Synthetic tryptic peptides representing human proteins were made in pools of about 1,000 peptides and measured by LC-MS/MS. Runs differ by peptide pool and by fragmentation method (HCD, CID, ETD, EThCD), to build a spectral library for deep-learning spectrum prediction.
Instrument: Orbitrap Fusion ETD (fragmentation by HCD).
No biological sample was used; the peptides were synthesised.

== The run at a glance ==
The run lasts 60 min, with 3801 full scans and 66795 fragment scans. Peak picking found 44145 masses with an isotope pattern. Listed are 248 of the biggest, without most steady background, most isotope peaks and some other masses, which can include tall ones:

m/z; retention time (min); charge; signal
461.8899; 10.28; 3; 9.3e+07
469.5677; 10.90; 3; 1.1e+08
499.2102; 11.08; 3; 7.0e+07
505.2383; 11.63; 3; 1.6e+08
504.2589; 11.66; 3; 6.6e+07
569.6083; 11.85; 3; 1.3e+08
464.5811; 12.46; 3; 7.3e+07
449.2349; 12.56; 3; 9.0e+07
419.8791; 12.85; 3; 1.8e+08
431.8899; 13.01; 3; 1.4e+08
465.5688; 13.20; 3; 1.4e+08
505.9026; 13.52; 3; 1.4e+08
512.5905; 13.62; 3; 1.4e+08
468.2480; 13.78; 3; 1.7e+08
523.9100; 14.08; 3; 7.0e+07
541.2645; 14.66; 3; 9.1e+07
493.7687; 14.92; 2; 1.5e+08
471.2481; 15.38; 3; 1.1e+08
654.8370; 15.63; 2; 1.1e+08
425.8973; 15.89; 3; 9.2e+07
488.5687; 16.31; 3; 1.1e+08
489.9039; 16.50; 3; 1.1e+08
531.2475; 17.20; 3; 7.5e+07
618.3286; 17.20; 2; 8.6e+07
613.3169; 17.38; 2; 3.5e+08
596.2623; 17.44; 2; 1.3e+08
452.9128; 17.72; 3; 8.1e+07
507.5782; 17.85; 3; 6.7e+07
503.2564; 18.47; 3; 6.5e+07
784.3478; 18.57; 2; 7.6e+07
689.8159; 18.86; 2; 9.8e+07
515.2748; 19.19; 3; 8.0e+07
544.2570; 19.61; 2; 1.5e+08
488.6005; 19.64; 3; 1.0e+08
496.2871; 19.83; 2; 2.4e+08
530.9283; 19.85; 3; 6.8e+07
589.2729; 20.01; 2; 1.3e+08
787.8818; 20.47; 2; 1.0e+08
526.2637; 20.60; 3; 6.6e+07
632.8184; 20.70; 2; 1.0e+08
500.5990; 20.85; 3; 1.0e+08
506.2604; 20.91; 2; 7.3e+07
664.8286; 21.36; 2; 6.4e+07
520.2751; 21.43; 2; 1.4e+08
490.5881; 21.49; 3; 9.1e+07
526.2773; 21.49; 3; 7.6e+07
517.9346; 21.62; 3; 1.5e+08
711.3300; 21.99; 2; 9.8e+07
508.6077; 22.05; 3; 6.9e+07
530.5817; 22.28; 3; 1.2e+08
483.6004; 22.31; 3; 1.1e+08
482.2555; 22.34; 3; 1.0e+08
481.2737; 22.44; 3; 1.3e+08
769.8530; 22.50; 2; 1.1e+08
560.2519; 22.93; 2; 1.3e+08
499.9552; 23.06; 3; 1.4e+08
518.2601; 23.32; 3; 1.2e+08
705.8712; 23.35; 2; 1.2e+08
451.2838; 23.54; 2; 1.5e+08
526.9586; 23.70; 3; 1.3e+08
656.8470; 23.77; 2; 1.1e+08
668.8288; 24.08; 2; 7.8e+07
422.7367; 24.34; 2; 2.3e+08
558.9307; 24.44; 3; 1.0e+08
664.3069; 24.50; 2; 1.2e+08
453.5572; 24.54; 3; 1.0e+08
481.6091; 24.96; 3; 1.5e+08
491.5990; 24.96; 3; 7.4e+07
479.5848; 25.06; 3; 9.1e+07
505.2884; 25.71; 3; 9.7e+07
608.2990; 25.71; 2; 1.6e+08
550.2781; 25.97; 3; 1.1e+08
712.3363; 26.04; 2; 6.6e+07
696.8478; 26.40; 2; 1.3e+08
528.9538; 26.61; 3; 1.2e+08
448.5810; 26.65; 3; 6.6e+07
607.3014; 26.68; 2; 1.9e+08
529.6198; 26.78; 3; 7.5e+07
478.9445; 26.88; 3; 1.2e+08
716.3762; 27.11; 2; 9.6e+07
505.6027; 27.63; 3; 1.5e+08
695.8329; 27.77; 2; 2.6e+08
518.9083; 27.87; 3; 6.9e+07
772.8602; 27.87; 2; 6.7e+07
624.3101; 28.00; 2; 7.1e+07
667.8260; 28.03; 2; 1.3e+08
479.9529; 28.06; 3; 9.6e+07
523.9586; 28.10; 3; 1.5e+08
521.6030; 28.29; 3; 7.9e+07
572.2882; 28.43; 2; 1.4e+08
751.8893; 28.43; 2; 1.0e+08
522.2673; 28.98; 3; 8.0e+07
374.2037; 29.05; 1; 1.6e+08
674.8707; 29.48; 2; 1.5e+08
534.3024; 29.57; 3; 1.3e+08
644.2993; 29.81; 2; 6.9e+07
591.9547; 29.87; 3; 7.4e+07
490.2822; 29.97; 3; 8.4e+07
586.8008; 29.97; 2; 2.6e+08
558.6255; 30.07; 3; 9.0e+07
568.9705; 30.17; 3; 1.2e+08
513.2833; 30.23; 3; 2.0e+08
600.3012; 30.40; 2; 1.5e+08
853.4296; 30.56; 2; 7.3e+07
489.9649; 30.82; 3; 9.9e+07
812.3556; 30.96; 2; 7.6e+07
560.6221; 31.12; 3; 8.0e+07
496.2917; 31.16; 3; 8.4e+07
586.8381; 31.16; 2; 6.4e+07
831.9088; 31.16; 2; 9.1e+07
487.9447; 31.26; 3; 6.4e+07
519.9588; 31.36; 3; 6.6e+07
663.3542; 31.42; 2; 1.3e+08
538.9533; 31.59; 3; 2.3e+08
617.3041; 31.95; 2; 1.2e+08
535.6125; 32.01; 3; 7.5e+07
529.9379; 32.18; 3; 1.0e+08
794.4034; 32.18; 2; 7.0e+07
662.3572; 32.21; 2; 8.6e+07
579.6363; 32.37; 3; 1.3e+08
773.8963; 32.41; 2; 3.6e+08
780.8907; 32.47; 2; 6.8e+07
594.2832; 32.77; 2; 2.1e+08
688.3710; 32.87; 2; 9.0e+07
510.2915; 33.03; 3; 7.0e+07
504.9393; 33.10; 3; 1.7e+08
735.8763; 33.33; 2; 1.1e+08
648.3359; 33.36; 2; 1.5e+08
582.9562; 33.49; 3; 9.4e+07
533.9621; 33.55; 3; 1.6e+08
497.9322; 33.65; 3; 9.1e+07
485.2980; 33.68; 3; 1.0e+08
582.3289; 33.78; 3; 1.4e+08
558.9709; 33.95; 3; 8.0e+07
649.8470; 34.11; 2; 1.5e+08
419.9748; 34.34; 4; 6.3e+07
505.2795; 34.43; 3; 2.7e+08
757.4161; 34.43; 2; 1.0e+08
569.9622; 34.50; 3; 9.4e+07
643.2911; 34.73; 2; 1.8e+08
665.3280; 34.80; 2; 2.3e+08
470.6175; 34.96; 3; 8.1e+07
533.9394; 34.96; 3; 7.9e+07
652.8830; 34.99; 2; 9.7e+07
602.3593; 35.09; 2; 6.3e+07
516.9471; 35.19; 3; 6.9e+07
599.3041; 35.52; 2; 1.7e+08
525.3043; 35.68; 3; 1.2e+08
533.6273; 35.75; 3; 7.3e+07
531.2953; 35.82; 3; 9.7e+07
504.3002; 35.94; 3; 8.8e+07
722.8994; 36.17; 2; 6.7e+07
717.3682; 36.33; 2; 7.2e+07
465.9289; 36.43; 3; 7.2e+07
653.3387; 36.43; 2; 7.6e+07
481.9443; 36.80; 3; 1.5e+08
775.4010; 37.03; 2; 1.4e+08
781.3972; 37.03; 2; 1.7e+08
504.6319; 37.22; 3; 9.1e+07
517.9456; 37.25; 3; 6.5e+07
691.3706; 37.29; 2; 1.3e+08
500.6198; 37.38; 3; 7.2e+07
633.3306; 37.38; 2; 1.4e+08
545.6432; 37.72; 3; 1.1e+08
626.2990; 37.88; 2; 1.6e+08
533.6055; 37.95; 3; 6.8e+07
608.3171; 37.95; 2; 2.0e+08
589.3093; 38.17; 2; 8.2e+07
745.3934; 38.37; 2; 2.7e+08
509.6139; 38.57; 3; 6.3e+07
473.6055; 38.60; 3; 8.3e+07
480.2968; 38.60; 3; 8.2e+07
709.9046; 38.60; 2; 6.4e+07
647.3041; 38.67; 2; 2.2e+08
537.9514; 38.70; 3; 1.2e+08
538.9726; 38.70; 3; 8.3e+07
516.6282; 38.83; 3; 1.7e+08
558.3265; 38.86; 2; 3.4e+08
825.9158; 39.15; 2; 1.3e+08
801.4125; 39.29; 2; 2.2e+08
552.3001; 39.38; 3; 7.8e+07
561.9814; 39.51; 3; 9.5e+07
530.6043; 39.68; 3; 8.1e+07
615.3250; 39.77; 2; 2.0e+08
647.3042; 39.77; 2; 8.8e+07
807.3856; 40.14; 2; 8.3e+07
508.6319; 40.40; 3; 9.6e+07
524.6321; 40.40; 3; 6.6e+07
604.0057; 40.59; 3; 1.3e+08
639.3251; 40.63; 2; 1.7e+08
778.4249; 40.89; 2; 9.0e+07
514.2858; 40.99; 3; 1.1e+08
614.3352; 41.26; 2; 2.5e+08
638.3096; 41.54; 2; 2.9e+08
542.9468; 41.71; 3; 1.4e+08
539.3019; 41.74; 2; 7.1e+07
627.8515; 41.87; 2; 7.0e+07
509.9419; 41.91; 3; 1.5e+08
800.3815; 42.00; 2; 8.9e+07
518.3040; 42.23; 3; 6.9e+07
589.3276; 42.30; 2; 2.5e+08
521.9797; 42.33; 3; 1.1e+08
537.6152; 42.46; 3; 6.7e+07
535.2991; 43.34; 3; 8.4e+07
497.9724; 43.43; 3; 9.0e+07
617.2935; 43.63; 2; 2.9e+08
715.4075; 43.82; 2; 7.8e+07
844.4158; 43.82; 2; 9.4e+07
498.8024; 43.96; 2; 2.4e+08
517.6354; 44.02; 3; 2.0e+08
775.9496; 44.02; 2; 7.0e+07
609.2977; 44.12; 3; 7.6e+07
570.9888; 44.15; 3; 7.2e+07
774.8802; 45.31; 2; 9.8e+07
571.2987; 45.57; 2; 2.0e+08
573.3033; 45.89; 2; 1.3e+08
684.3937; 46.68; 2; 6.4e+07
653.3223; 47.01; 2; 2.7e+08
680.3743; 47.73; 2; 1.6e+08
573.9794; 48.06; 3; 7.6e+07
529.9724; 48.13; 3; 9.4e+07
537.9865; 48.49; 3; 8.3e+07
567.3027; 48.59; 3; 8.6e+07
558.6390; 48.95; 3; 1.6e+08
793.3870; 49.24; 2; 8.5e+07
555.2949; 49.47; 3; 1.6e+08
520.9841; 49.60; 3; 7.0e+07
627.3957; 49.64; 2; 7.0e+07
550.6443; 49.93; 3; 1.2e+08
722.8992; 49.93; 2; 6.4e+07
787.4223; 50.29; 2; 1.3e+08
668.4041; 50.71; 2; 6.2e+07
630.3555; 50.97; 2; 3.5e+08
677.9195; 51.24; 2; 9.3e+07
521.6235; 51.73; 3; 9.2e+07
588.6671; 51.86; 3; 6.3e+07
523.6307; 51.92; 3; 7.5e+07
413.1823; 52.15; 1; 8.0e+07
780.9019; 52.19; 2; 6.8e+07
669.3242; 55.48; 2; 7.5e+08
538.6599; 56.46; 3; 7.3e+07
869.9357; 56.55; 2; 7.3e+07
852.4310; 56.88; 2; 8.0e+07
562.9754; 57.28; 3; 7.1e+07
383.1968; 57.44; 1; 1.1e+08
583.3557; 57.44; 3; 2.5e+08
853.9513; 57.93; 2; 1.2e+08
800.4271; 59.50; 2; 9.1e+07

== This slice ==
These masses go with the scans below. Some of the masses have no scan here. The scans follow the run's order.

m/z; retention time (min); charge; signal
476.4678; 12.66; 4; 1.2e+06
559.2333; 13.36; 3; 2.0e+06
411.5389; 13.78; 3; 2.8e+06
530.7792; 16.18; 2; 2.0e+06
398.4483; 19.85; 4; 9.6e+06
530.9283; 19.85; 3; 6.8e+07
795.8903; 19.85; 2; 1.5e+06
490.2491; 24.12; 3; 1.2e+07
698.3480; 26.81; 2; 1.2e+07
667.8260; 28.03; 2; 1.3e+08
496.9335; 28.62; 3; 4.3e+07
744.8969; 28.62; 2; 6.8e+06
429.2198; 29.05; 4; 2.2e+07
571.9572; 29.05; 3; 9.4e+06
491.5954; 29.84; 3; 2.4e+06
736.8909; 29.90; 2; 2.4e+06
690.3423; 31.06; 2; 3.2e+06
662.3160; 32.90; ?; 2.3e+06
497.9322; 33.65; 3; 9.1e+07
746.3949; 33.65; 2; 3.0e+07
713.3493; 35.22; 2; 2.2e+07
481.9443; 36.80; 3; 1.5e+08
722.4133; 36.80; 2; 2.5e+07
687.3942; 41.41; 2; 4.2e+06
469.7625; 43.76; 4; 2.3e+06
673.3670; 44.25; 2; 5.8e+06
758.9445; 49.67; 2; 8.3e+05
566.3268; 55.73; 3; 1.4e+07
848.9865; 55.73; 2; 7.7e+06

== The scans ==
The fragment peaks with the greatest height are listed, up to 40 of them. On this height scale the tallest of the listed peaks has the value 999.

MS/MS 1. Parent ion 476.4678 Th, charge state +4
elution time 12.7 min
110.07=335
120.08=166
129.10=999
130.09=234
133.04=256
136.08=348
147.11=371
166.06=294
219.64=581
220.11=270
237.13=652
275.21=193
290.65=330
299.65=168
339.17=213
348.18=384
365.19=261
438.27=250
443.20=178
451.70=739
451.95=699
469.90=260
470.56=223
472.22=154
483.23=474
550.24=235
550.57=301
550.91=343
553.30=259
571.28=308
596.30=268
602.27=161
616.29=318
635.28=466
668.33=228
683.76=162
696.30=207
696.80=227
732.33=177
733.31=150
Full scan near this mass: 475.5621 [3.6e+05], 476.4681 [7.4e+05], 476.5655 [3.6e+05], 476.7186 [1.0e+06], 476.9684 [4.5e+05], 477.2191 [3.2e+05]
Peak labels: 147.11 (y1+); 275.21 (y2+); 438.27 (y3+); 219.64 (y3++); 553.30 (y4+); 668.33 (y5+); 616.29 (y10++); 696.30 (y11++); 451.70 (y14++++); 237.13 (b2+); 365.19 (b3+); 129.10 (y1-H2O+); 130.09 (y1-NH3+); 110.07 (Imm-H); 120.08 (Imm-F); 133.04 (Imm-C(cam)); 136.08 (Imm-Y); 451.95 (y14++++ isotope); 696.80 (y11++ isotope)
Assignment: VHQFC[+57.0215]SKTC[+57.0215]SDDYKK - confident, 99%

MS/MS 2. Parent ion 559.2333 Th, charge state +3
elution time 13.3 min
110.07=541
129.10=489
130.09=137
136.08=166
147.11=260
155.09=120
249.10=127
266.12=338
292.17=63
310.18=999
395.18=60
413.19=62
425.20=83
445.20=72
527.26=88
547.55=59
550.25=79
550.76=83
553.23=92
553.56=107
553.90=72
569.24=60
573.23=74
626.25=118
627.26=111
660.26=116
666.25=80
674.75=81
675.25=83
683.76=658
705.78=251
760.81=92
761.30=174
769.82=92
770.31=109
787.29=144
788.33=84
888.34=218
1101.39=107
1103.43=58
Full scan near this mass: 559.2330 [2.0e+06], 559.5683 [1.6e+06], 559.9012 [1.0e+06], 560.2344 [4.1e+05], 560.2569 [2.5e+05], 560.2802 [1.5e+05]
Peak labels: 147.11 (y1+); 310.18 (y2+); 425.20 (y3+); 627.26 (y5+); 787.29 (y6+); 888.34 (y7+); 705.78 (y11++); 769.82 (y12++); 266.12 (b2+); 413.19 (b3+); 573.23 (b4+); 660.26 (b5+); 445.20 (b7++); 626.25 (b10++); 683.76 (b11++); 129.10 (y1-H2O+); 130.09 (y1-NH3+); 292.17 (y2-H2O+); 760.81 (y12-H2O++); 761.30 (y12-NH3++); 249.10 (b2-NH3+); 395.18 (b3-H2O+); 674.75 (b11-H2O++); 675.25 (b11-NH3++); 553.23 (precursor-H2O+++); 553.56 (precursor-NH3+++); 110.07 (Imm-H); 136.08 (Imm-Y); 770.31 (y12++ isotope)
Assignment: HQFC[+57.0215]SKTC[+57.0215]SDDYK - confident, 99%

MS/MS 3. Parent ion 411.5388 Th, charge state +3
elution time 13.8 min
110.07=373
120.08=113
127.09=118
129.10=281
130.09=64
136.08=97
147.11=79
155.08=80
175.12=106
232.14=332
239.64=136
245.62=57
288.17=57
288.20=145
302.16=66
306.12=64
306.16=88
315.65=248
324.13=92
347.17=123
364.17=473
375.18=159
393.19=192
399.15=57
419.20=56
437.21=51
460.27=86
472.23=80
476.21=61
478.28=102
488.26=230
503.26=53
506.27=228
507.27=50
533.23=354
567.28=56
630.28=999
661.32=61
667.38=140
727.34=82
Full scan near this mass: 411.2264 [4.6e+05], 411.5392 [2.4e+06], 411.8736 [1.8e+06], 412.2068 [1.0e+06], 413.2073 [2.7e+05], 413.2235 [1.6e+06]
Peak labels: 175.12 (y1+); 232.14 (y2+); 347.17 (y3+); 476.21 (y4+); 533.23 (y5+); 630.28 (y6+); 315.65 (y6++); 727.34 (y7+); 364.17 (y7++); 306.16 (b3+); 393.19 (b4+); 506.27 (b5+); 302.16 (b6++); 375.18 (b4-H2O+); 488.26 (b5-H2O+); 478.28 (a5+); 127.09 (internal PG-CO); 155.08 (internal PG); 399.15 (internal PGED); 110.07 (Imm-H); 507.27 (b5+ isotope)
Assignment: PAHSLPPGEDGR - confident, 99%

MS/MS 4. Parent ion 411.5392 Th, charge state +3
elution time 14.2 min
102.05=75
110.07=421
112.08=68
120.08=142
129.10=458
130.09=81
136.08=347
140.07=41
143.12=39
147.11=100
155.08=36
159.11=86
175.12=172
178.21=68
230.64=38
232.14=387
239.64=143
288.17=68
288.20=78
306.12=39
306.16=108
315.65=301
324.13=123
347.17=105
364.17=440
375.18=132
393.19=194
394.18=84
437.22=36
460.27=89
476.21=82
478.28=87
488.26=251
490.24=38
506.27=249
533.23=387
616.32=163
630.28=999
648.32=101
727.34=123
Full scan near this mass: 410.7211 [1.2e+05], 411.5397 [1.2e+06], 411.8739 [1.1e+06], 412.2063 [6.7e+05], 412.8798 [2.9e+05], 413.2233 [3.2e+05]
Same precursor as scan 3 and at about the same time. Shared peaks include that scan's y2+, y3+, y4+, y5+, y6+, y6++, y7+ and y7++.
Peak labels: 175.12 (y1+); 232.14 (y2+); 347.17 (y3+); 476.21 (y4+); 533.23 (y5+); 630.28 (y6+); 315.65 (y6++); 727.34 (y7+); 364.17 (y7++); 306.16 (b3+); 393.19 (b4+); 506.27 (b5+); 375.18 (b4-H2O+); 488.26 (b5-H2O+); 478.28 (a5+); 155.08 (internal PG); 102.05 (Imm-E); 110.07 (Imm-H)
Assignment: PAHSLPPGEDGR - confident, 99%

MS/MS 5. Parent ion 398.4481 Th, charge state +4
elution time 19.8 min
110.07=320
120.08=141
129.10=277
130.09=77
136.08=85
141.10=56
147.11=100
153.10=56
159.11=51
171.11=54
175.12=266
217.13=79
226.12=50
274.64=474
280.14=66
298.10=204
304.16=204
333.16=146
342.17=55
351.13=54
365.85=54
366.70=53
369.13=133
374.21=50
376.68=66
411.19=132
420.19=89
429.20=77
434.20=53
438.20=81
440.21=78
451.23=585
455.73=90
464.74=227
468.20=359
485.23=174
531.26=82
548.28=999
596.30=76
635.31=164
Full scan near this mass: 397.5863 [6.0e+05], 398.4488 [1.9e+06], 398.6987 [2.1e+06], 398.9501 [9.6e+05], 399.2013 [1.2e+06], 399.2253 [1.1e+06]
Peak labels: 175.12 (y1+); 304.16 (y2+); 451.23 (y3+); 226.12 (y3++); 548.28 (y4+); 274.64 (y4++); 635.31 (y5+); 298.10 (b2+); 369.13 (b3+); 468.20 (b4+); 596.30 (b5+); 342.17 (b6++); 429.20 (b8++); 434.20 (y3-NH3+); 531.26 (y4-NH3+); 351.13 (b3-H2O+); 333.16 (b6-H2O++); 376.68 (b7-H2O++); 420.19 (b8-H2O++); 440.21 (a4+); 171.11 (internal AV); 110.07 (Imm-H); 120.08 (Imm-F)
Assignment: HC[+57.0215]AVKSSSVSPFER - confident, 99%

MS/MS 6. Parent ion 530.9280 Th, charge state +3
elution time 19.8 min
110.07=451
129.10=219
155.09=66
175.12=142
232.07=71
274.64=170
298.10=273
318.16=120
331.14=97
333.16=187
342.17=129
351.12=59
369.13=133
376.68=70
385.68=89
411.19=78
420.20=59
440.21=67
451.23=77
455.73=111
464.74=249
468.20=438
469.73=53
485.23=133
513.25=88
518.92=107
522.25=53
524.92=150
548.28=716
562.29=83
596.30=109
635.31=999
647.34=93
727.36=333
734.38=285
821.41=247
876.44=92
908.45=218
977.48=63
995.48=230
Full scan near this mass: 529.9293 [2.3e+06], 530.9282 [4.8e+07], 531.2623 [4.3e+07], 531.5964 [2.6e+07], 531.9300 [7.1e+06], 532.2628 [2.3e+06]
The same neutral mass as scan 5, at another charge and at about the same time. Recurring here: scan 5's b4+, b5+, b6++, y1+, y3+, y4+, y4++ and y5+.
Peak labels: 175.12 (y1+); 451.23 (y3+); 548.28 (y4+); 274.64 (y4++); 635.31 (y5+); 318.16 (y5++); 734.38 (y6+); 821.41 (y7+); 908.45 (y8+); 995.48 (y9+); 562.29 (y10++); 647.34 (y12++); 727.36 (y13++); 298.10 (b2+); 369.13 (b3+); 468.20 (b4+); 596.30 (b5+); 342.17 (b6++); 385.68 (b7++); 522.25 (b10++); 351.12 (b3-H2O+); 333.16 (b6-H2O++); 376.68 (b7-H2O++); 420.20 (b8-H2O++); 469.73 (b9-H2O++); 513.25 (b10-H2O++); 440.21 (a4+); 524.92 (precursor-H2O+++); 232.07 (internal C[+57.0215]A); 331.14 (internal C[+57.0215]AV); 110.07 (Imm-H)
Assignment: HC[+57.0215]AVKSSSVSPFER - confident, 99%

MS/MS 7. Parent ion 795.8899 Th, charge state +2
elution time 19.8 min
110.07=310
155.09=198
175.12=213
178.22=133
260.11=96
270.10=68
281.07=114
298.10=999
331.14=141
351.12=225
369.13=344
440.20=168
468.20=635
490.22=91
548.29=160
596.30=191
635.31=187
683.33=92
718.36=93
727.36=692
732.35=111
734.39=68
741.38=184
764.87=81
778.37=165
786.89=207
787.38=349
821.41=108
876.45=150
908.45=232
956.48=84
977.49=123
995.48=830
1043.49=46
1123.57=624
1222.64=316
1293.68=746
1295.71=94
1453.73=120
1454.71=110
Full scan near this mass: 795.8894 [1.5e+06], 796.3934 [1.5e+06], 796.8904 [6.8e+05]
The same neutral mass as scan 5, in a different charge state and at about the same time. Recurring here: scan 5's b2+, b3+, b4+, b5+, y1+, y4+ and y5+.
Peak labels: 175.12 (y1+); 548.29 (y4+); 635.31 (y5+); 821.41 (y7+); 908.45 (y8+); 995.48 (y9+); 1123.57 (y10+); 1222.64 (y11+); 1293.68 (y12+); 727.36 (y13++); 298.10 (b2+); 369.13 (b3+); 468.20 (b4+); 596.30 (b5+); 683.33 (b6+); 1043.49 (b10+); 718.36 (y13-H2O++); 351.12 (b3-H2O+); 270.10 (a2+); 440.20 (a4+); 786.89 (precursor-H2O++); 787.38 (precursor-NH3++); 331.14 (internal C[+57.0215]AV); 110.07 (Imm-H)
Assignment: HC[+57.0215]AVKSSSVSPFER - confident, 99%

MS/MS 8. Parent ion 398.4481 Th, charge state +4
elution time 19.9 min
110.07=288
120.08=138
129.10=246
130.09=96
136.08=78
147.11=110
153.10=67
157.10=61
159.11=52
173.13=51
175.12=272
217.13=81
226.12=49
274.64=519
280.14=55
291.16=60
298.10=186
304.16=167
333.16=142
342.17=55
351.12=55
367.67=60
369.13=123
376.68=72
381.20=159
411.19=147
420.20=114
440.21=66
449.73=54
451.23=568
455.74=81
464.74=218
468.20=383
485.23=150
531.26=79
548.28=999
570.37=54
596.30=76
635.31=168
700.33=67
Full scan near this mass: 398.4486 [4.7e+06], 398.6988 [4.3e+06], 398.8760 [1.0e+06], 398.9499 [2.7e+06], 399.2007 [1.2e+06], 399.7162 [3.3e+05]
The same precursor as scan 5 and at about the same time. Shared peaks include scan 5's b6++, y1+, y2+, y3+, y3++, y4+, y4++ and y5+.
Peak labels: 175.12 (y1+); 304.16 (y2+); 451.23 (y3+); 226.12 (y3++); 548.28 (y4+); 274.64 (y4++); 635.31 (y5+); 298.10 (b2+); 369.13 (b3+); 468.20 (b4+); 596.30 (b5+); 342.17 (b6++); 531.26 (y4-NH3+); 351.12 (b3-H2O+); 333.16 (b6-H2O++); 376.68 (b7-H2O++); 420.20 (b8-H2O++); 440.21 (a4+); 110.07 (Imm-H); 120.08 (Imm-F)
Assignment: HC[+57.0215]AVKSSSVSPFER - confident, 99%

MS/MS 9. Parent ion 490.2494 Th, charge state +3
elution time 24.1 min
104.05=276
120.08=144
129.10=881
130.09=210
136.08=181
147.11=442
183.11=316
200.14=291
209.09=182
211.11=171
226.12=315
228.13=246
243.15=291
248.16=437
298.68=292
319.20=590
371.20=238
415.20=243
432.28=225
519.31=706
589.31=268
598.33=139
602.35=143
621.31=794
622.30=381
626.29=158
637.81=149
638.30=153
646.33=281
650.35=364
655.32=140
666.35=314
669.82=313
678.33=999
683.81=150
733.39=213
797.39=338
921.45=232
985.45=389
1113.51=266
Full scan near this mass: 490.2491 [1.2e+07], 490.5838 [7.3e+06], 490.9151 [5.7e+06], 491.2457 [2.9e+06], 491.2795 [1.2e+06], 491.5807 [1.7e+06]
Peak labels: 147.11 (y1+); 248.16 (y2+); 319.20 (y3+); 432.28 (y4+); 519.31 (y5+); 650.35 (y6+); 797.39 (y7+); 985.45 (y9+); 1113.51 (y10+); 621.31 (y11++); 678.33 (y12++); 228.13 (b2+); 129.10 (y1-H2O+); 130.09 (y1-NH3+); 733.39 (y7-CH4SO+); 921.45 (y9-CH4SO+); 589.31 (y11-CH4SO++); 646.33 (y12-CH4SO++); 669.82 (y12-NH3++); 211.11 (b2-NH3+); 655.32 (b6-NH3+); 200.14 (a2+); 243.15 (internal NK); 371.20 (internal NKQ); 104.05 (Imm-M)
Assignment: LNKQGMM[+15.9949]MSIATK - likely, 65%; or LNKQGMMM[+15.9949]SIATK - unlikely, 30%
These differ only in where the modification sits.

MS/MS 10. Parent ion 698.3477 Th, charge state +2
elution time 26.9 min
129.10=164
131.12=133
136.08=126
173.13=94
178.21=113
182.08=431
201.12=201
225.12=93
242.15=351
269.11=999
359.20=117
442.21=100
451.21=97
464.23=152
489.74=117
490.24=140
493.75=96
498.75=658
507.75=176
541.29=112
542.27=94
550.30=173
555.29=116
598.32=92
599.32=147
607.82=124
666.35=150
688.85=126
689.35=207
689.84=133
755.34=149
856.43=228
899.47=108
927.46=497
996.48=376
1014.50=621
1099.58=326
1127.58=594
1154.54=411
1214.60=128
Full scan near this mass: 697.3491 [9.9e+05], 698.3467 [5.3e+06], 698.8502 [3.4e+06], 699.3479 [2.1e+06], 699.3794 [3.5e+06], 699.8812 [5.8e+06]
Peak labels: 182.08 (y1+); 269.11 (y2+); 1154.54 (y11+); 242.15 (b2+); 856.43 (b8+); 927.46 (b9+); 464.23 (b9++); 1014.50 (b10+); 507.75 (b10++); 1127.58 (b11+); 1214.60 (b12+); 607.82 (b12++); 451.21 (y4-H2O+); 225.12 (b2-NH3+); 996.48 (b10-H2O+); 498.75 (b10-H2O++); 555.29 (b11-H2O++); 899.47 (a9+); 1099.58 (a11+); 689.35 (precursor-H2O++); 689.84 (precursor-NH3++); 173.13 (internal SL-CO); 201.12 (internal SL); 136.08 (Imm-Y)
Assignment: LQTNRDGAASLSY - confident, 99%

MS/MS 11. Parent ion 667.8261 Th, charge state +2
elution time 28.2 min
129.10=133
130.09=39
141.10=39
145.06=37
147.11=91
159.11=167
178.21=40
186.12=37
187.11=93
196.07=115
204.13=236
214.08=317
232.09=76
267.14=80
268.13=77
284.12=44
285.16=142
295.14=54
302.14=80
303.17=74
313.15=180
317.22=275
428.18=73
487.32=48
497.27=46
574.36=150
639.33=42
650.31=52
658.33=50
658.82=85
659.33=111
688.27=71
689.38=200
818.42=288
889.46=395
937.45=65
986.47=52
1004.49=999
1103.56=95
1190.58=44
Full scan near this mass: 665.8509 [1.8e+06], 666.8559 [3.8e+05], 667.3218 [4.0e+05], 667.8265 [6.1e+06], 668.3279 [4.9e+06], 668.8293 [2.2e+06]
Peak labels: 147.11 (y1+); 204.13 (y2+); 317.22 (y3+); 487.32 (y5+); 574.36 (y6+); 689.38 (y7+); 818.42 (y8+); 889.46 (y9+); 1004.49 (y10+); 1103.56 (y11+); 1190.58 (y12+); 145.06 (b2+); 232.09 (b3+); 129.10 (y1-H2O+); 130.09 (y1-NH3+); 186.12 (y2-H2O+); 187.11 (y2-NH3+); 986.47 (y10-H2O+); 214.08 (b3-H2O+); 313.15 (b4-H2O+); 428.18 (b5-H2O+); 658.82 (precursor-H2O++); 284.12 (internal SVD-H2O); 302.14 (internal SVD); 659.33 (precursor-H2O++ isotope)
Assignment: GSSVDAEDSGILGK - confident, 99%

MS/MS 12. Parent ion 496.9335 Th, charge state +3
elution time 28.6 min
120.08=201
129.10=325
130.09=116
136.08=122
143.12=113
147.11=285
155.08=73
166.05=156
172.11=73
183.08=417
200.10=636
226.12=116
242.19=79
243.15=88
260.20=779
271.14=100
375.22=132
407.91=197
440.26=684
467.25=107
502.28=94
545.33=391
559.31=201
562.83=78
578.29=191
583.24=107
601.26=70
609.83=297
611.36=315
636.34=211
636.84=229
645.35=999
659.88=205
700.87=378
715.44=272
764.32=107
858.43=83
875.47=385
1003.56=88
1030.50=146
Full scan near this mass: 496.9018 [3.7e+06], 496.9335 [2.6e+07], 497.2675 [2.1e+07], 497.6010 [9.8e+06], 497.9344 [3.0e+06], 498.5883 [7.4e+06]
Peak labels: 147.11 (y1+); 260.20 (y2+); 375.22 (y3+); 545.33 (y5+); 715.44 (y7+); 875.47 (y8+); 1003.56 (y9+); 502.28 (y9++); 559.31 (y10++); 609.83 (y11++); 645.35 (y12++); 200.10 (b2+); 271.14 (b3+); 129.10 (y1-H2O+); 130.09 (y1-NH3+); 242.19 (y2-H2O+); 636.34 (y12-H2O++); 636.84 (y12-NH3++); 700.87 (y13-NH3++); 183.08 (b2-NH3+); 172.11 (a2+); 243.15 (a3+)
Assignment: AQATNKC[+57.0215]GLGLDLK - confident, 99%

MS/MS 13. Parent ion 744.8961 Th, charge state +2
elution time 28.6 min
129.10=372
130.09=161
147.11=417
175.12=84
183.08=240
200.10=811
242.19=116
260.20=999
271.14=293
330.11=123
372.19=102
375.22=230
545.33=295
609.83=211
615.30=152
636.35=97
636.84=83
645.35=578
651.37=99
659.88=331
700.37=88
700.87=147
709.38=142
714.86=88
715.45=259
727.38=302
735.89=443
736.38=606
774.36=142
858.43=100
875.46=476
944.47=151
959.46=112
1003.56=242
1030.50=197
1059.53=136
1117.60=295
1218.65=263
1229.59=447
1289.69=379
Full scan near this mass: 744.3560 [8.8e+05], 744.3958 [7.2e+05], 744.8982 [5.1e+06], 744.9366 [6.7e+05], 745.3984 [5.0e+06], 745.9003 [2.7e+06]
Same neutral mass as scan 12, in a different charge state and at about the same time. The peaks in common include scan 12's y1+, y2+, y3+, y5+, y8+, y9+, y11++ and y12++.
Peak labels: 147.11 (y1+); 260.20 (y2+); 375.22 (y3+); 545.33 (y5+); 875.46 (y8+); 1003.56 (y9+); 1117.60 (y10+); 1218.65 (y11+); 609.83 (y11++); 1289.69 (y12+); 645.35 (y12++); 709.38 (y13++); 200.10 (b2+); 271.14 (b3+); 372.19 (b4+); 774.36 (b7+); 944.47 (b9+); 1229.59 (b12+); 615.30 (b12++); 129.10 (y1-H2O+); 130.09 (y1-NH3+); 242.19 (y2-H2O+); 858.43 (y8-NH3+); 636.35 (y12-H2O++); 636.84 (y12-NH3++); 700.37 (y13-H2O++); 700.87 (y13-NH3++); 183.08 (b2-NH3+); 735.89 (precursor-H2O++); 736.38 (precursor-NH3++)
Assignment: AQATNKC[+57.0215]GLGLDLK - confident, 99%

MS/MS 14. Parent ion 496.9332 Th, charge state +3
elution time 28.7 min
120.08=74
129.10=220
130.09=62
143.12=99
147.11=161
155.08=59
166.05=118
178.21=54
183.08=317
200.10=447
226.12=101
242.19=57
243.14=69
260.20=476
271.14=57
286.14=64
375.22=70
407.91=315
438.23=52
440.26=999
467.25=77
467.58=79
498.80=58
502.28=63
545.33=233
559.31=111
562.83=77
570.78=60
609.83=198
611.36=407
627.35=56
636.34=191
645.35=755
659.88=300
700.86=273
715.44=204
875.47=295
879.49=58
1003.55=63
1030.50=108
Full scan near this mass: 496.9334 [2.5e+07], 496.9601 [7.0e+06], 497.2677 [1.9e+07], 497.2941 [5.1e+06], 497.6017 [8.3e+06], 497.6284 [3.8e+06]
The same neutral mass as scan 13, in a different charge state and at about the same time. Shared peaks include scan 13's y1+, y2+, y3+, y5+, y8+, y9+, y11++ and y12++.
Peak labels: 147.11 (y1+); 260.20 (y2+); 375.22 (y3+); 545.33 (y5+); 715.44 (y7+); 875.47 (y8+); 438.23 (y8++); 1003.55 (y9+); 502.28 (y9++); 559.31 (y10++); 609.83 (y11++); 645.35 (y12++); 200.10 (b2+); 271.14 (b3+); 129.10 (y1-H2O+); 130.09 (y1-NH3+); 242.19 (y2-H2O+); 636.34 (y12-H2O++); 700.86 (y13-NH3++); 183.08 (b2-NH3+); 243.14 (a3+); 286.14 (internal GLD)
Assignment: AQATNKC[+57.0215]GLGLDLK - confident, 99%

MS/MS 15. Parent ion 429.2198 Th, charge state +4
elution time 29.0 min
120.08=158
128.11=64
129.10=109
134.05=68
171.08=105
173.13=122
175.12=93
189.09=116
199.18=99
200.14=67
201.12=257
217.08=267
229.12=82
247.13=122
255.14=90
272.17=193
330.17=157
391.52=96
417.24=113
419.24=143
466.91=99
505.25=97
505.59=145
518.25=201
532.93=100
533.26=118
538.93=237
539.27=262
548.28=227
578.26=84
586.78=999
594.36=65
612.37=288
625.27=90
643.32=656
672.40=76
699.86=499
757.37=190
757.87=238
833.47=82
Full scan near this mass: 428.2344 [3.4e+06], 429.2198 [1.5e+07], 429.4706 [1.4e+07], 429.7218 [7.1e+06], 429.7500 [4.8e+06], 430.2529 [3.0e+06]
Peak labels: 175.12 (y1+); 272.17 (y2+); 419.24 (y3+); 548.28 (y4+); 518.25 (y8++); 586.78 (y9++); 391.52 (y9+++); 643.32 (y10++); 699.86 (y11++); 466.91 (y11+++); 757.37 (y12++); 505.25 (y12+++); 538.93 (y13+++); 201.12 (b2+); 255.14 (y2-NH3+); 578.26 (y9-NH3++); 173.13 (a2+); 189.09 (internal TD-CO); 217.08 (internal TD); 229.12 (internal DL); 330.17 (internal TDL); 120.08 (Imm-F); 505.59 (y12+++ isotope); 539.27 (y13+++ isotope); 757.87 (y12++ isotope)
Assignment: VTDLIHRESDEFPR - confident, 99%

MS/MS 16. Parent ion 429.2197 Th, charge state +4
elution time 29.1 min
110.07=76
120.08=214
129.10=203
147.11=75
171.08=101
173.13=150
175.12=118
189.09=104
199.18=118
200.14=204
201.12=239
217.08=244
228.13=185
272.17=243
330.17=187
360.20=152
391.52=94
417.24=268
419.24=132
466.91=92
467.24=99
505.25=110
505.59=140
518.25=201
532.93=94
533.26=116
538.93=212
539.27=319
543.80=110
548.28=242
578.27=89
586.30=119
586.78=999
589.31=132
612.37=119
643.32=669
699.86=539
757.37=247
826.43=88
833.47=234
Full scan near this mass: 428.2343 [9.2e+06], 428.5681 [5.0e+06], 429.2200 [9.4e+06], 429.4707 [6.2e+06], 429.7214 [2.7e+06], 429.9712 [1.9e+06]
The same precursor as scan 15 and at about the same time. Shared peaks include that scan's y9++, y9+++, y10++, y11++, y11+++, y12++, y12+++ and y13+++.
Peak labels: 175.12 (y1+); 272.17 (y2+); 419.24 (y3+); 548.28 (y4+); 518.25 (y8++); 586.78 (y9++); 391.52 (y9+++); 643.32 (y10++); 699.86 (y11++); 466.91 (y11+++); 757.37 (y12++); 505.25 (y12+++); 538.93 (y13+++); 201.12 (b2+); 173.13 (a2+); 189.09 (internal TD-CO); 217.08 (internal TD); 330.17 (internal TDL); 110.07 (Imm-H); 120.08 (Imm-F); 467.24 (y11+++ isotope); 505.59 (y12+++ isotope); 539.27 (y13+++ isotope)
Assignment: VTDLIHRESDEFPR - confident, 99%

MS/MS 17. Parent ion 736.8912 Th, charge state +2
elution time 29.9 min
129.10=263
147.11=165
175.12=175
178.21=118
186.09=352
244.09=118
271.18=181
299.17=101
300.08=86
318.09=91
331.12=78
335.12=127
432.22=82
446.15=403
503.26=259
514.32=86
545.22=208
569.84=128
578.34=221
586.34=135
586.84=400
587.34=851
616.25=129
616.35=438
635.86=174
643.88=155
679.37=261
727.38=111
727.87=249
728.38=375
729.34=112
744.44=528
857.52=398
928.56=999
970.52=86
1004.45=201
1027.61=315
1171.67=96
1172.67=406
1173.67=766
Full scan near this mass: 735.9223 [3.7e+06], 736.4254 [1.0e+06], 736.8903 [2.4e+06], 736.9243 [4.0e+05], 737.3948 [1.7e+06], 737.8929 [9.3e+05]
Peak labels: 175.12 (y1+); 432.22 (y3+); 503.26 (y4+); 616.35 (y5+); 744.44 (y6+); 857.52 (y7+); 928.56 (y8+); 1027.61 (y9+); 514.32 (y9++); 635.86 (y11++); 331.12 (b3+); 446.15 (b4+); 545.22 (b5+); 616.25 (b6+); 729.34 (b7+); 970.52 (b9+); 727.87 (precursor-H2O++); 728.38 (precursor-NH3++); 244.09 (internal DQ)
Assignment: SDQDVALKLAQER - confident, 99%

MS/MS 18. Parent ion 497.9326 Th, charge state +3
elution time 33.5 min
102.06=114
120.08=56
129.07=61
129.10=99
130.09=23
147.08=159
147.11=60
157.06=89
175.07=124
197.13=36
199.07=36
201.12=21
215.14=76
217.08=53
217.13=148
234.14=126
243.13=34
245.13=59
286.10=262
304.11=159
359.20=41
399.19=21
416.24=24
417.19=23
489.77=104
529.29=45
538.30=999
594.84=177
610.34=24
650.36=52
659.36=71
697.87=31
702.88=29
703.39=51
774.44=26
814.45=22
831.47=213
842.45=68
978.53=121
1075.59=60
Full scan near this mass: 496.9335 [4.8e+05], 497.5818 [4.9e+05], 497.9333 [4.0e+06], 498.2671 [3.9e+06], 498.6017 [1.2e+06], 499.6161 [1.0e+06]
Peak labels: 147.11 (y1+); 234.14 (y2+); 774.44 (y7+); 831.47 (y8+); 416.24 (y8++); 978.53 (y9+); 489.77 (y9++); 1075.59 (y10+); 538.30 (y10++); 594.84 (y11++); 659.36 (y12++); 702.88 (y13++); 175.07 (b2+); 304.11 (b3+); 417.19 (b4+); 129.10 (y1-H2O+); 130.09 (y1-NH3+); 814.45 (y8-NH3+); 529.29 (y10-H2O++); 650.36 (y12-H2O++); 157.06 (b2-H2O+); 286.10 (b3-H2O+); 399.19 (b4-H2O+); 147.08 (a2+); 129.07 (internal GA); 199.07 (internal SE-H2O); 215.14 (internal EL-CO); 217.08 (internal SE); 217.13 (internal PF-CO); 243.13 (internal EL); 245.13 (internal PF); 102.06 (Imm-E); 120.08 (Imm-F)
Assignment: SSELPFGAARLESK - confident, 99%

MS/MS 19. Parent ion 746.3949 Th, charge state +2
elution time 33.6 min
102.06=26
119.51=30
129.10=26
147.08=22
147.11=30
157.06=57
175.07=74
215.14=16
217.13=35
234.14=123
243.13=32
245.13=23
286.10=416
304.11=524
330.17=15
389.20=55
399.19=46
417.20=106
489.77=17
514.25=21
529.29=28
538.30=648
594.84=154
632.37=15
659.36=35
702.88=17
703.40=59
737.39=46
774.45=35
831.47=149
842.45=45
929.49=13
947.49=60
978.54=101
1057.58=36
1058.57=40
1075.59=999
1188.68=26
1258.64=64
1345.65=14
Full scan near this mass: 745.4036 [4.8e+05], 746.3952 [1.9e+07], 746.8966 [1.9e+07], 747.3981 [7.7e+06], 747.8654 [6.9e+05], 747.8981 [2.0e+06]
Same neutral mass as scan 18, in a different charge state and at about the same time. The peaks in common include that scan's y8+, y9+, y9++, y10+, y10++, y11++, y12++ and y13++.
Peak labels: 147.11 (y1+); 234.14 (y2+); 632.37 (y5+); 703.40 (y6+); 774.45 (y7+); 831.47 (y8+); 978.54 (y9+); 489.77 (y9++); 1075.59 (y10+); 538.30 (y10++); 1188.68 (y11+); 594.84 (y11++); 659.36 (y12++); 702.88 (y13++); 175.07 (b2+); 304.11 (b3+); 417.20 (b4+); 514.25 (b5+); 1258.64 (b12+); 129.10 (y1-H2O+); 1057.58 (y10-H2O+); 1058.57 (y10-NH3+); 529.29 (y10-H2O++); 157.06 (b2-H2O+); 286.10 (b3-H2O+); 399.19 (b4-H2O+); 147.08 (a2+); 389.20 (a4+); 737.39 (precursor-H2O++); 215.14 (internal EL-CO); 217.13 (internal PF-CO); 243.13 (internal EL); 245.13 (internal PF); 330.17 (internal SEL); 102.06 (Imm-E)
Assignment: SSELPFGAARLESK - confident, 99%

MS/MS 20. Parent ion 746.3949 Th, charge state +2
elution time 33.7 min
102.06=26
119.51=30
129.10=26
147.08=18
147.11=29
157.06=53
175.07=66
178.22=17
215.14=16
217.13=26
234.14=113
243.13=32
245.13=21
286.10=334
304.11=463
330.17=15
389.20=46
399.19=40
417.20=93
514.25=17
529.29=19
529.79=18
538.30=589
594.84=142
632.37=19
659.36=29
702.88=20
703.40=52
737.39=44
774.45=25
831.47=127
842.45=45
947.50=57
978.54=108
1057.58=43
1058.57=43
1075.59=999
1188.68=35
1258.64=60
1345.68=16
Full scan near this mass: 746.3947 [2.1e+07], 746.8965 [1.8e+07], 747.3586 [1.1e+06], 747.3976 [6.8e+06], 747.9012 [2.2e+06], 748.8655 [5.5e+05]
Same precursor as scan 19 and at about the same time. Recurring here: scan 19's y8+, y9+, y10+, y10++, y11+, y11++, y12++ and y13++.
Peak labels: 147.11 (y1+); 234.14 (y2+); 632.37 (y5+); 703.40 (y6+); 774.45 (y7+); 831.47 (y8+); 978.54 (y9+); 1075.59 (y10+); 538.30 (y10++); 1188.68 (y11+); 594.84 (y11++); 659.36 (y12++); 702.88 (y13++); 175.07 (b2+); 304.11 (b3+); 417.20 (b4+); 514.25 (b5+); 1258.64 (b12+); 1345.68 (b13+); 129.10 (y1-H2O+); 1057.58 (y10-H2O+); 1058.57 (y10-NH3+); 529.29 (y10-H2O++); 529.79 (y10-NH3++); 157.06 (b2-H2O+); 286.10 (b3-H2O+); 399.19 (b4-H2O+); 147.08 (a2+); 389.20 (a4+); 737.39 (precursor-H2O++); 215.14 (internal EL-CO); 217.13 (internal PF-CO); 243.13 (internal EL); 245.13 (internal PF); 330.17 (internal SEL); 102.06 (Imm-E)
Assignment: SSELPFGAARLESK - confident, 99%

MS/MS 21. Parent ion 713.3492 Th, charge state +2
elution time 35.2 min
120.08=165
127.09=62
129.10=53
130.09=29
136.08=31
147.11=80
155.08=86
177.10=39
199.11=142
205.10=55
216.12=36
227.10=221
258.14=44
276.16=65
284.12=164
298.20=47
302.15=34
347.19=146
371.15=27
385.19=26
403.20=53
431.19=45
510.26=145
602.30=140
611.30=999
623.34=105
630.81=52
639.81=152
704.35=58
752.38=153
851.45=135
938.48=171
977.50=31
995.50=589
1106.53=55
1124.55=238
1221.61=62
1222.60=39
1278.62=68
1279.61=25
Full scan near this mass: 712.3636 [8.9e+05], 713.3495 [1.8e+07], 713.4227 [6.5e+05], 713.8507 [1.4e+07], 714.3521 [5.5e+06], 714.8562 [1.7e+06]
Peak labels: 147.11 (y1+); 276.16 (y2+); 347.19 (y3+); 510.26 (y4+); 623.34 (y5+); 752.38 (y6+); 851.45 (y7+); 938.48 (y8+); 995.50 (y9+); 1124.55 (y10+); 1221.61 (y11+); 611.30 (y11++); 205.10 (b2+); 302.15 (b3+); 431.19 (b4+); 129.10 (y1-H2O+); 130.09 (y1-NH3+); 258.14 (y2-H2O+); 1106.53 (y10-H2O+); 602.30 (y11-H2O++); 177.10 (a2+); 403.20 (a4+); 704.35 (precursor-H2O++); 199.11 (internal PE-CO); 227.10 (internal PE); 284.12 (internal PEG); 371.15 (internal PEGS); 120.08 (Imm-F); 136.08 (Imm-Y); 1222.60 (y11+ isotope)
Assignment: GFPEGSVELYAEK - confident, 99%

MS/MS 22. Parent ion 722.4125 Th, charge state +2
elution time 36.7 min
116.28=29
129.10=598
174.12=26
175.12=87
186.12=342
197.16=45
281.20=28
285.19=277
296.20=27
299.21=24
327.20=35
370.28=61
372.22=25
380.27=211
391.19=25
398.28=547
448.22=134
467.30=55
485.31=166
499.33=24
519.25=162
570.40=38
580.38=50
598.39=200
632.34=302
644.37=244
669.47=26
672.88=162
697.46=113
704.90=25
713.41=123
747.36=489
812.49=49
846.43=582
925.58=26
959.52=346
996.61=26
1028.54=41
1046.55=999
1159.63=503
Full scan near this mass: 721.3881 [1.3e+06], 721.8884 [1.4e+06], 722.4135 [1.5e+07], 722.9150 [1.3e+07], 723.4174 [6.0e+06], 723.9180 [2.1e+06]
Peak labels: 175.12 (y1+); 391.19 (y3+); 448.22 (y4+); 519.25 (y5+); 632.34 (y6+); 747.36 (y7+); 846.43 (y8+); 959.52 (y9+); 1046.55 (y10+); 1159.63 (y11+); 644.37 (y12++); 672.88 (y13++); 285.19 (b3+); 398.28 (b4+); 485.31 (b5+); 598.39 (b6+); 697.46 (b7+); 812.49 (b8+); 925.58 (b9+); 996.61 (b10+); 1028.54 (y10-H2O+); 380.27 (b4-H2O+); 467.30 (b5-H2O+); 580.38 (b6-H2O+); 129.10 (a2+); 370.28 (a4+); 570.40 (a6+); 669.47 (a7+); 713.41 (precursor-H2O++); 186.12 (internal GK); 299.21 (internal GKL)
Assignment: VGKLSLVDLAGSER - confident, 99%

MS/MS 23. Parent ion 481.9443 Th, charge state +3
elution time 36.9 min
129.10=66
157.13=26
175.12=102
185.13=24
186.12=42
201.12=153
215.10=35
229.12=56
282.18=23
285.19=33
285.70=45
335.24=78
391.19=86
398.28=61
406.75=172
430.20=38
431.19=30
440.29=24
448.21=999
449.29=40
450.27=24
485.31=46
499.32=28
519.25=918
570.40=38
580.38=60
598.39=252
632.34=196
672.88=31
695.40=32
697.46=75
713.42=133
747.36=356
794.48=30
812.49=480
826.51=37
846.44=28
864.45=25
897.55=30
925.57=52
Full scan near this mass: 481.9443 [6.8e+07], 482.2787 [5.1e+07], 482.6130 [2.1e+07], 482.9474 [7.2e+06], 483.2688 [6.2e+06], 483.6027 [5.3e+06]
Same neutral mass as scan 22, in a different charge state and at about the same time. The peaks in common include scan 22's y1+, y3+, y4+, y5+, y6+, y7+, y8+ and y13++.
Peak labels: 175.12 (y1+); 391.19 (y3+); 448.21 (y4+); 519.25 (y5+); 632.34 (y6+); 747.36 (y7+); 846.44 (y8+); 672.88 (y13++); 285.19 (b3+); 398.28 (b4+); 485.31 (b5+); 598.39 (b6+); 697.46 (b7+); 812.49 (b8+); 406.75 (b8++); 925.57 (b9+); 430.20 (y4-H2O+); 431.19 (y4-NH3+); 580.38 (b6-H2O+); 794.48 (b8-H2O+); 129.10 (a2+); 570.40 (a6+); 157.13 (internal LA-CO); 185.13 (internal LA); 186.12 (internal GK); 201.12 (internal LS); 215.10 (internal VD); 229.12 (internal DL)
Assignment: VGKLSLVDLAGSER - confident, 99%

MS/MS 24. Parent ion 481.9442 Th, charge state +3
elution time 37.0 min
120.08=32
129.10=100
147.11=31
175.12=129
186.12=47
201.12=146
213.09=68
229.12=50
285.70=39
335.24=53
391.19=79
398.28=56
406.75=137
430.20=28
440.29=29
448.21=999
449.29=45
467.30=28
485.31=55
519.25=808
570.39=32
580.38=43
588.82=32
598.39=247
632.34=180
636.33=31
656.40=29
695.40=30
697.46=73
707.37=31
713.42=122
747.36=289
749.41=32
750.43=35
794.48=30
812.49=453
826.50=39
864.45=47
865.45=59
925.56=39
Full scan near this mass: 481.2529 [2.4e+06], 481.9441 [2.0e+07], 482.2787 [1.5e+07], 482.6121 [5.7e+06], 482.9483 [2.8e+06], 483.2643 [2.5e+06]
Same precursor as scan 23 and at about the same time. Shared peaks include that scan's b8+, b8++, y1+, y3+, y4+, y5+, y6+ and y7+.
Peak labels: 175.12 (y1+); 391.19 (y3+); 448.21 (y4+); 519.25 (y5+); 632.34 (y6+); 747.36 (y7+); 398.28 (b4+); 485.31 (b5+); 598.39 (b6+); 697.46 (b7+); 812.49 (b8+); 406.75 (b8++); 430.20 (y4-H2O+); 467.30 (b5-H2O+); 580.38 (b6-H2O+); 794.48 (b8-H2O+); 129.10 (a2+); 570.39 (a6+); 186.12 (internal GK); 201.12 (internal LS); 229.12 (internal DL)
Assignment: VGKLSLVDLAGSER - confident, 99%

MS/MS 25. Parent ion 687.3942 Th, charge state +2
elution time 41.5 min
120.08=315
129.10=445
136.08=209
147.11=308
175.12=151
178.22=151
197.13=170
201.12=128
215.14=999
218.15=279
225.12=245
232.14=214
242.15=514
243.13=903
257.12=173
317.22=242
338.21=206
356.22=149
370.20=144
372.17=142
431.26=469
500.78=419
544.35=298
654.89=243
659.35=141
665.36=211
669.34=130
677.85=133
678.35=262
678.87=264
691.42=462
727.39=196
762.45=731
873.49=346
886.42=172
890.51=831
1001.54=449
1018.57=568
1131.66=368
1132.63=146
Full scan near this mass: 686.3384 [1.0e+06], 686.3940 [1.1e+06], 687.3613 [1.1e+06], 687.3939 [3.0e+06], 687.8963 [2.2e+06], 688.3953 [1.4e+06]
Peak labels: 147.11 (y1+); 218.15 (y2+); 317.22 (y3+); 431.26 (y4+); 544.35 (y5+); 691.42 (y6+); 762.45 (y7+); 890.51 (y8+); 1018.57 (y9+); 1131.66 (y10+); 243.13 (b2+); 356.22 (b3+); 129.10 (y1-H2O+); 201.12 (y2-NH3+); 873.49 (y8-NH3+); 1001.54 (y9-NH3+); 225.12 (b2-H2O+); 338.21 (b3-H2O+); 665.36 (b6-H2O+); 215.14 (a2+); 242.15 (internal IQ); 257.12 (internal QQ); 370.20 (internal IQQ); 120.08 (Imm-F)
Assignment: EIIQQAFINVAK - confident, 99%

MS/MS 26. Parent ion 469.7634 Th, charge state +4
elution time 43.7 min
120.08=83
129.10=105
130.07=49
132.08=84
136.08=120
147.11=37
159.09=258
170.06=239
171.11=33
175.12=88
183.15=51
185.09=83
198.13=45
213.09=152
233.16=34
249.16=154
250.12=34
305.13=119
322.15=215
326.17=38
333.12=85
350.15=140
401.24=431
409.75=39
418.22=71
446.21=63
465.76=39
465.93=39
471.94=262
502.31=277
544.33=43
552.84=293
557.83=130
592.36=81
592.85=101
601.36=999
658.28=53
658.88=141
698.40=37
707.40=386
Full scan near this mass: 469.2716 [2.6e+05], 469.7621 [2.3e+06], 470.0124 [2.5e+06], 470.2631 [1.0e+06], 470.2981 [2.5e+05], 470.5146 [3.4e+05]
Peak labels: 175.12 (y1+); 409.75 (y6++); 502.31 (y8++); 552.84 (y9++); 601.36 (y10++); 401.24 (y10+++); 658.88 (y11++); 707.40 (y12++); 471.94 (y12+++); 350.15 (b2+); 544.33 (y9-NH3++); 592.36 (y10-H2O++); 592.85 (y10-NH3++); 698.40 (y12-H2O++); 322.15 (a2+); 185.09 (internal PD-CO); 213.09 (internal PD); 326.17 (internal IPD); 120.08 (Imm-F); 136.08 (Imm-Y); 159.09 (Imm-W)
Assignment: WYIPDPTGKFNLIRR - confident, 99%

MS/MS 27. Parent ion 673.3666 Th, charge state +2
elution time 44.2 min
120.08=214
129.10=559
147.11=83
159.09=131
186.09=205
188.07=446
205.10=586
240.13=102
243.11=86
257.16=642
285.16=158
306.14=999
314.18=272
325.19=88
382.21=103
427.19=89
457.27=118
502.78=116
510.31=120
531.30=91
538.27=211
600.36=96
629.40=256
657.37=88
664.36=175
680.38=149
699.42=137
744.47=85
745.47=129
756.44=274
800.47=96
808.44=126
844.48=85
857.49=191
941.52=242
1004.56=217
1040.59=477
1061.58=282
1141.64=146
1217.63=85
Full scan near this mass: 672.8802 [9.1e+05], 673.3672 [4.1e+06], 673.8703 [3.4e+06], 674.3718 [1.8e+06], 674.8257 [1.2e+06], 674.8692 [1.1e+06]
Peak labels: 205.10 (y1+); 306.14 (y2+); 680.38 (y5+); 808.44 (y6+); 1004.56 (y8+); 502.78 (y8++); 1061.58 (y9+); 531.30 (y9++); 186.09 (b3+); 285.16 (b4+); 941.52 (b10+); 1040.59 (b11+); 1141.64 (b12+); 257.16 (a4+); 664.36 (precursor-H2O++); 325.19 (internal PVQ); 382.21 (internal GPVQ); 600.36 (internal PVQKF); 699.42 (internal PVQKFV); 120.08 (Imm-F); 159.09 (Imm-W)
Assignment: AGGVGPVQKFVTW - confident, 99%

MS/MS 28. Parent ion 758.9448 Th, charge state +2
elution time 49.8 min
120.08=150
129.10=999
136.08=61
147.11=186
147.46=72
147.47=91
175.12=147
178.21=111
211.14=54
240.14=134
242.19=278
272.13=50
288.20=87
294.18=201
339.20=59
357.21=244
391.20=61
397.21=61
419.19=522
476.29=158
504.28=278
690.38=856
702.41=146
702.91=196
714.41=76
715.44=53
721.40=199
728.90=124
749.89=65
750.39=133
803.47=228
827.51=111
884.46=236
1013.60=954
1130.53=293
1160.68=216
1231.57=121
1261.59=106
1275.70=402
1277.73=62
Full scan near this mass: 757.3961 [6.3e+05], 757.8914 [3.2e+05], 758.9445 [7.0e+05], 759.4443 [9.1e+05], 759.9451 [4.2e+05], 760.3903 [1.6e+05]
Peak labels: 147.11 (y1+); 294.18 (y2+); 690.38 (y6+); 803.47 (y7+); 1013.60 (y9+); 1160.68 (y10+); 1275.70 (y11+); 242.19 (b2+); 357.21 (b3+); 504.28 (b4+); 714.41 (b6+); 129.10 (y1-H2O+); 339.20 (b3-H2O+); 476.29 (a4+); 211.14 (internal PI); 391.20 (internal KDF); 397.21 (internal LPGE); 120.08 (Imm-F)
Assignment: LKDFPILPGEIFK - confident, 99%

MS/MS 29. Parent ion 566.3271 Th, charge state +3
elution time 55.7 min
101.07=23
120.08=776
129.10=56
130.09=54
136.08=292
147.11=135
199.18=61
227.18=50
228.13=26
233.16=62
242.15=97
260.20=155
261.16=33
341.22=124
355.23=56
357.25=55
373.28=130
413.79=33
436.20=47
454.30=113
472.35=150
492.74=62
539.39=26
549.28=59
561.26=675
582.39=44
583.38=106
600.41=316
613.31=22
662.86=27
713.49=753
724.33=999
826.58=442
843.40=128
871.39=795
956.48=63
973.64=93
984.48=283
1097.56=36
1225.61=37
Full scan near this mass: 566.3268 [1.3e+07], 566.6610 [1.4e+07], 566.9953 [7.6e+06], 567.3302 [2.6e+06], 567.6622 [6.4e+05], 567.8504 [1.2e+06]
Peak labels: 147.11 (y1+); 260.20 (y2+); 373.28 (y3+); 472.35 (y4+); 600.41 (y5+); 713.49 (y6+); 357.25 (y6++); 826.58 (y7+); 413.79 (y7++); 973.64 (y8+); 561.26 (b5+); 724.33 (b6+); 871.39 (b7+); 436.20 (b7++); 984.48 (b8+); 492.74 (b8++); 1097.56 (b9+); 549.28 (b9++); 1225.61 (b10+); 613.31 (b10++); 129.10 (y1-H2O+); 130.09 (y1-NH3+); 583.38 (y5-NH3+); 843.40 (a7+); 956.48 (a8+); 199.18 (internal LL-CO); 227.18 (internal LL); 228.13 (internal QV); 233.16 (internal FL-CO); 242.15 (internal LQ); 261.16 (internal FL); 341.22 (internal LQV); 355.23 (internal LLQ); 454.30 (internal LLQV); 101.07 (Imm-Q); 120.08 (Imm-F); 136.08 (Imm-Y)
Assignment: RTTSDYFLLQVLLK - confident, 99%

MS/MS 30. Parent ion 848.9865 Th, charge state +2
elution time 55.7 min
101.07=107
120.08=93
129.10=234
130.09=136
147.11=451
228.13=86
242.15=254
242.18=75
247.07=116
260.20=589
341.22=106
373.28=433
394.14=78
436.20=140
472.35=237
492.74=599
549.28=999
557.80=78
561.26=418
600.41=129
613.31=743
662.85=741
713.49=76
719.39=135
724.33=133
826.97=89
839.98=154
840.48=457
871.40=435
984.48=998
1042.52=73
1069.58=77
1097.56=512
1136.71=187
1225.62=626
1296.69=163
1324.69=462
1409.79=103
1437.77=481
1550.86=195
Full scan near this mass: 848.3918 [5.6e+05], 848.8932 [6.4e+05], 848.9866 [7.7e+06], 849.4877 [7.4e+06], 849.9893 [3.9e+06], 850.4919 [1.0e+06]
The same neutral mass as scan 29, at another charge and at about the same time. The peaks in common include that scan's b10+, b10++, y1+, y2+, y3+, y4+, y5+ and y6+.
Peak labels: 147.11 (y1+); 260.20 (y2+); 373.28 (y3+); 472.35 (y4+); 600.41 (y5+); 713.49 (y6+); 1136.71 (y9+); 561.26 (b5+); 724.33 (b6+); 871.40 (b7+); 436.20 (b7++); 984.48 (b8+); 492.74 (b8++); 1097.56 (b9+); 549.28 (b9++); 1225.62 (b10+); 613.31 (b10++); 1324.69 (b11+); 662.85 (b11++); 1437.77 (b12+); 719.39 (b12++); 1550.86 (b13+); 129.10 (y1-H2O+); 130.09 (y1-NH3+); 242.18 (y2-H2O+); 1069.58 (a9+); 1296.69 (a11+); 1409.79 (a12+); 839.98 (precursor-H2O++); 840.48 (precursor-NH3++); 228.13 (internal QV); 242.15 (internal LQ); 341.22 (internal LQV); 101.07 (Imm-Q); 120.08 (Imm-F)
Assignment: RTTSDYFLLQVLLK - confident, 99%

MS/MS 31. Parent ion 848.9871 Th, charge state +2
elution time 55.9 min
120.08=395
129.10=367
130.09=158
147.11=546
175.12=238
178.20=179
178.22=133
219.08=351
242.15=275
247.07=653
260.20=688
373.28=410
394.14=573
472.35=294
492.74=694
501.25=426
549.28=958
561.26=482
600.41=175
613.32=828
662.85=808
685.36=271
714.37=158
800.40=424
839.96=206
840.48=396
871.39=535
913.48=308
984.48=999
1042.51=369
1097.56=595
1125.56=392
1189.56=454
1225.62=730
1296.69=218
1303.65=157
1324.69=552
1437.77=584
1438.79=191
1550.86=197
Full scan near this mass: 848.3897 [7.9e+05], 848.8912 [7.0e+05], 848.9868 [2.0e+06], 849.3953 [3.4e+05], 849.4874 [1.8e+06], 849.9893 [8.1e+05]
The same neutral mass as scan 29, at another charge and at about the same time. Recurring here: scan 29's b9++, b10+, b10++, y1+, y2+, y3+, y4+ and y5+.
Peak labels: 147.11 (y1+); 260.20 (y2+); 373.28 (y3+); 472.35 (y4+); 600.41 (y5+); 561.26 (b5+); 871.39 (b7+); 984.48 (b8+); 492.74 (b8++); 1097.56 (b9+); 549.28 (b9++); 1225.62 (b10+); 613.32 (b10++); 1324.69 (b11+); 662.85 (b11++); 1437.77 (b12+); 1550.86 (b13+); 129.10 (y1-H2O+); 130.09 (y1-NH3+); 1296.69 (a11+); 840.48 (precursor-NH3++); 242.15 (internal LQ); 120.08 (Imm-F); 1438.79 (b12+ isotope)
Assignment: RTTSDYFLLQVLLK - confident, 99%

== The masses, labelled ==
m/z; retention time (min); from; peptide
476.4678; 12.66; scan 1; VHQFC[+57.0215]SKTC[+57.0215]SDDYKK
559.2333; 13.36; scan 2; HQFC[+57.0215]SKTC[+57.0215]SDDYK
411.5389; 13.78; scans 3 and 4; PAHSLPPGEDGR
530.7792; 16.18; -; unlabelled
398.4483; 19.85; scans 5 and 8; HC[+57.0215]AVKSSSVSPFER
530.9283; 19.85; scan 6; HC[+57.0215]AVKSSSVSPFER
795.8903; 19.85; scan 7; HC[+57.0215]AVKSSSVSPFER
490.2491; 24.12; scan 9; LNKQGMM[+15.9949]MSIATK (site uncertain)
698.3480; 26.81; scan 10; LQTNRDGAASLSY
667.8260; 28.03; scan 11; GSSVDAEDSGILGK
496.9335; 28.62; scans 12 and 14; AQATNKC[+57.0215]GLGLDLK
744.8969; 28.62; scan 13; AQATNKC[+57.0215]GLGLDLK
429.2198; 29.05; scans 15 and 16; VTDLIHRESDEFPR
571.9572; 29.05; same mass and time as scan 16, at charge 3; VTDLIHRESDEFPR
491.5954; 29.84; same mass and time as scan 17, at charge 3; SDQDVALKLAQER
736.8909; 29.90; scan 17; SDQDVALKLAQER
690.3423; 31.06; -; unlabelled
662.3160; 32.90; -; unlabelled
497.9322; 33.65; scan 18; SSELPFGAARLESK
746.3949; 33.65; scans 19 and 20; SSELPFGAARLESK
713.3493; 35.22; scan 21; GFPEGSVELYAEK
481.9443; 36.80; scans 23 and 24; VGKLSLVDLAGSER
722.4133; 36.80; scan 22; VGKLSLVDLAGSER
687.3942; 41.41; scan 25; EIIQQAFINVAK
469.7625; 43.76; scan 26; WYIPDPTGKFNLIRR
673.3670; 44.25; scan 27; AGGVGPVQKFVTW
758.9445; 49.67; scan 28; LKDFPILPGEIFK
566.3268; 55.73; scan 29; RTTSDYFLLQVLLK
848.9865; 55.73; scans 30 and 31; RTTSDYFLLQVLLK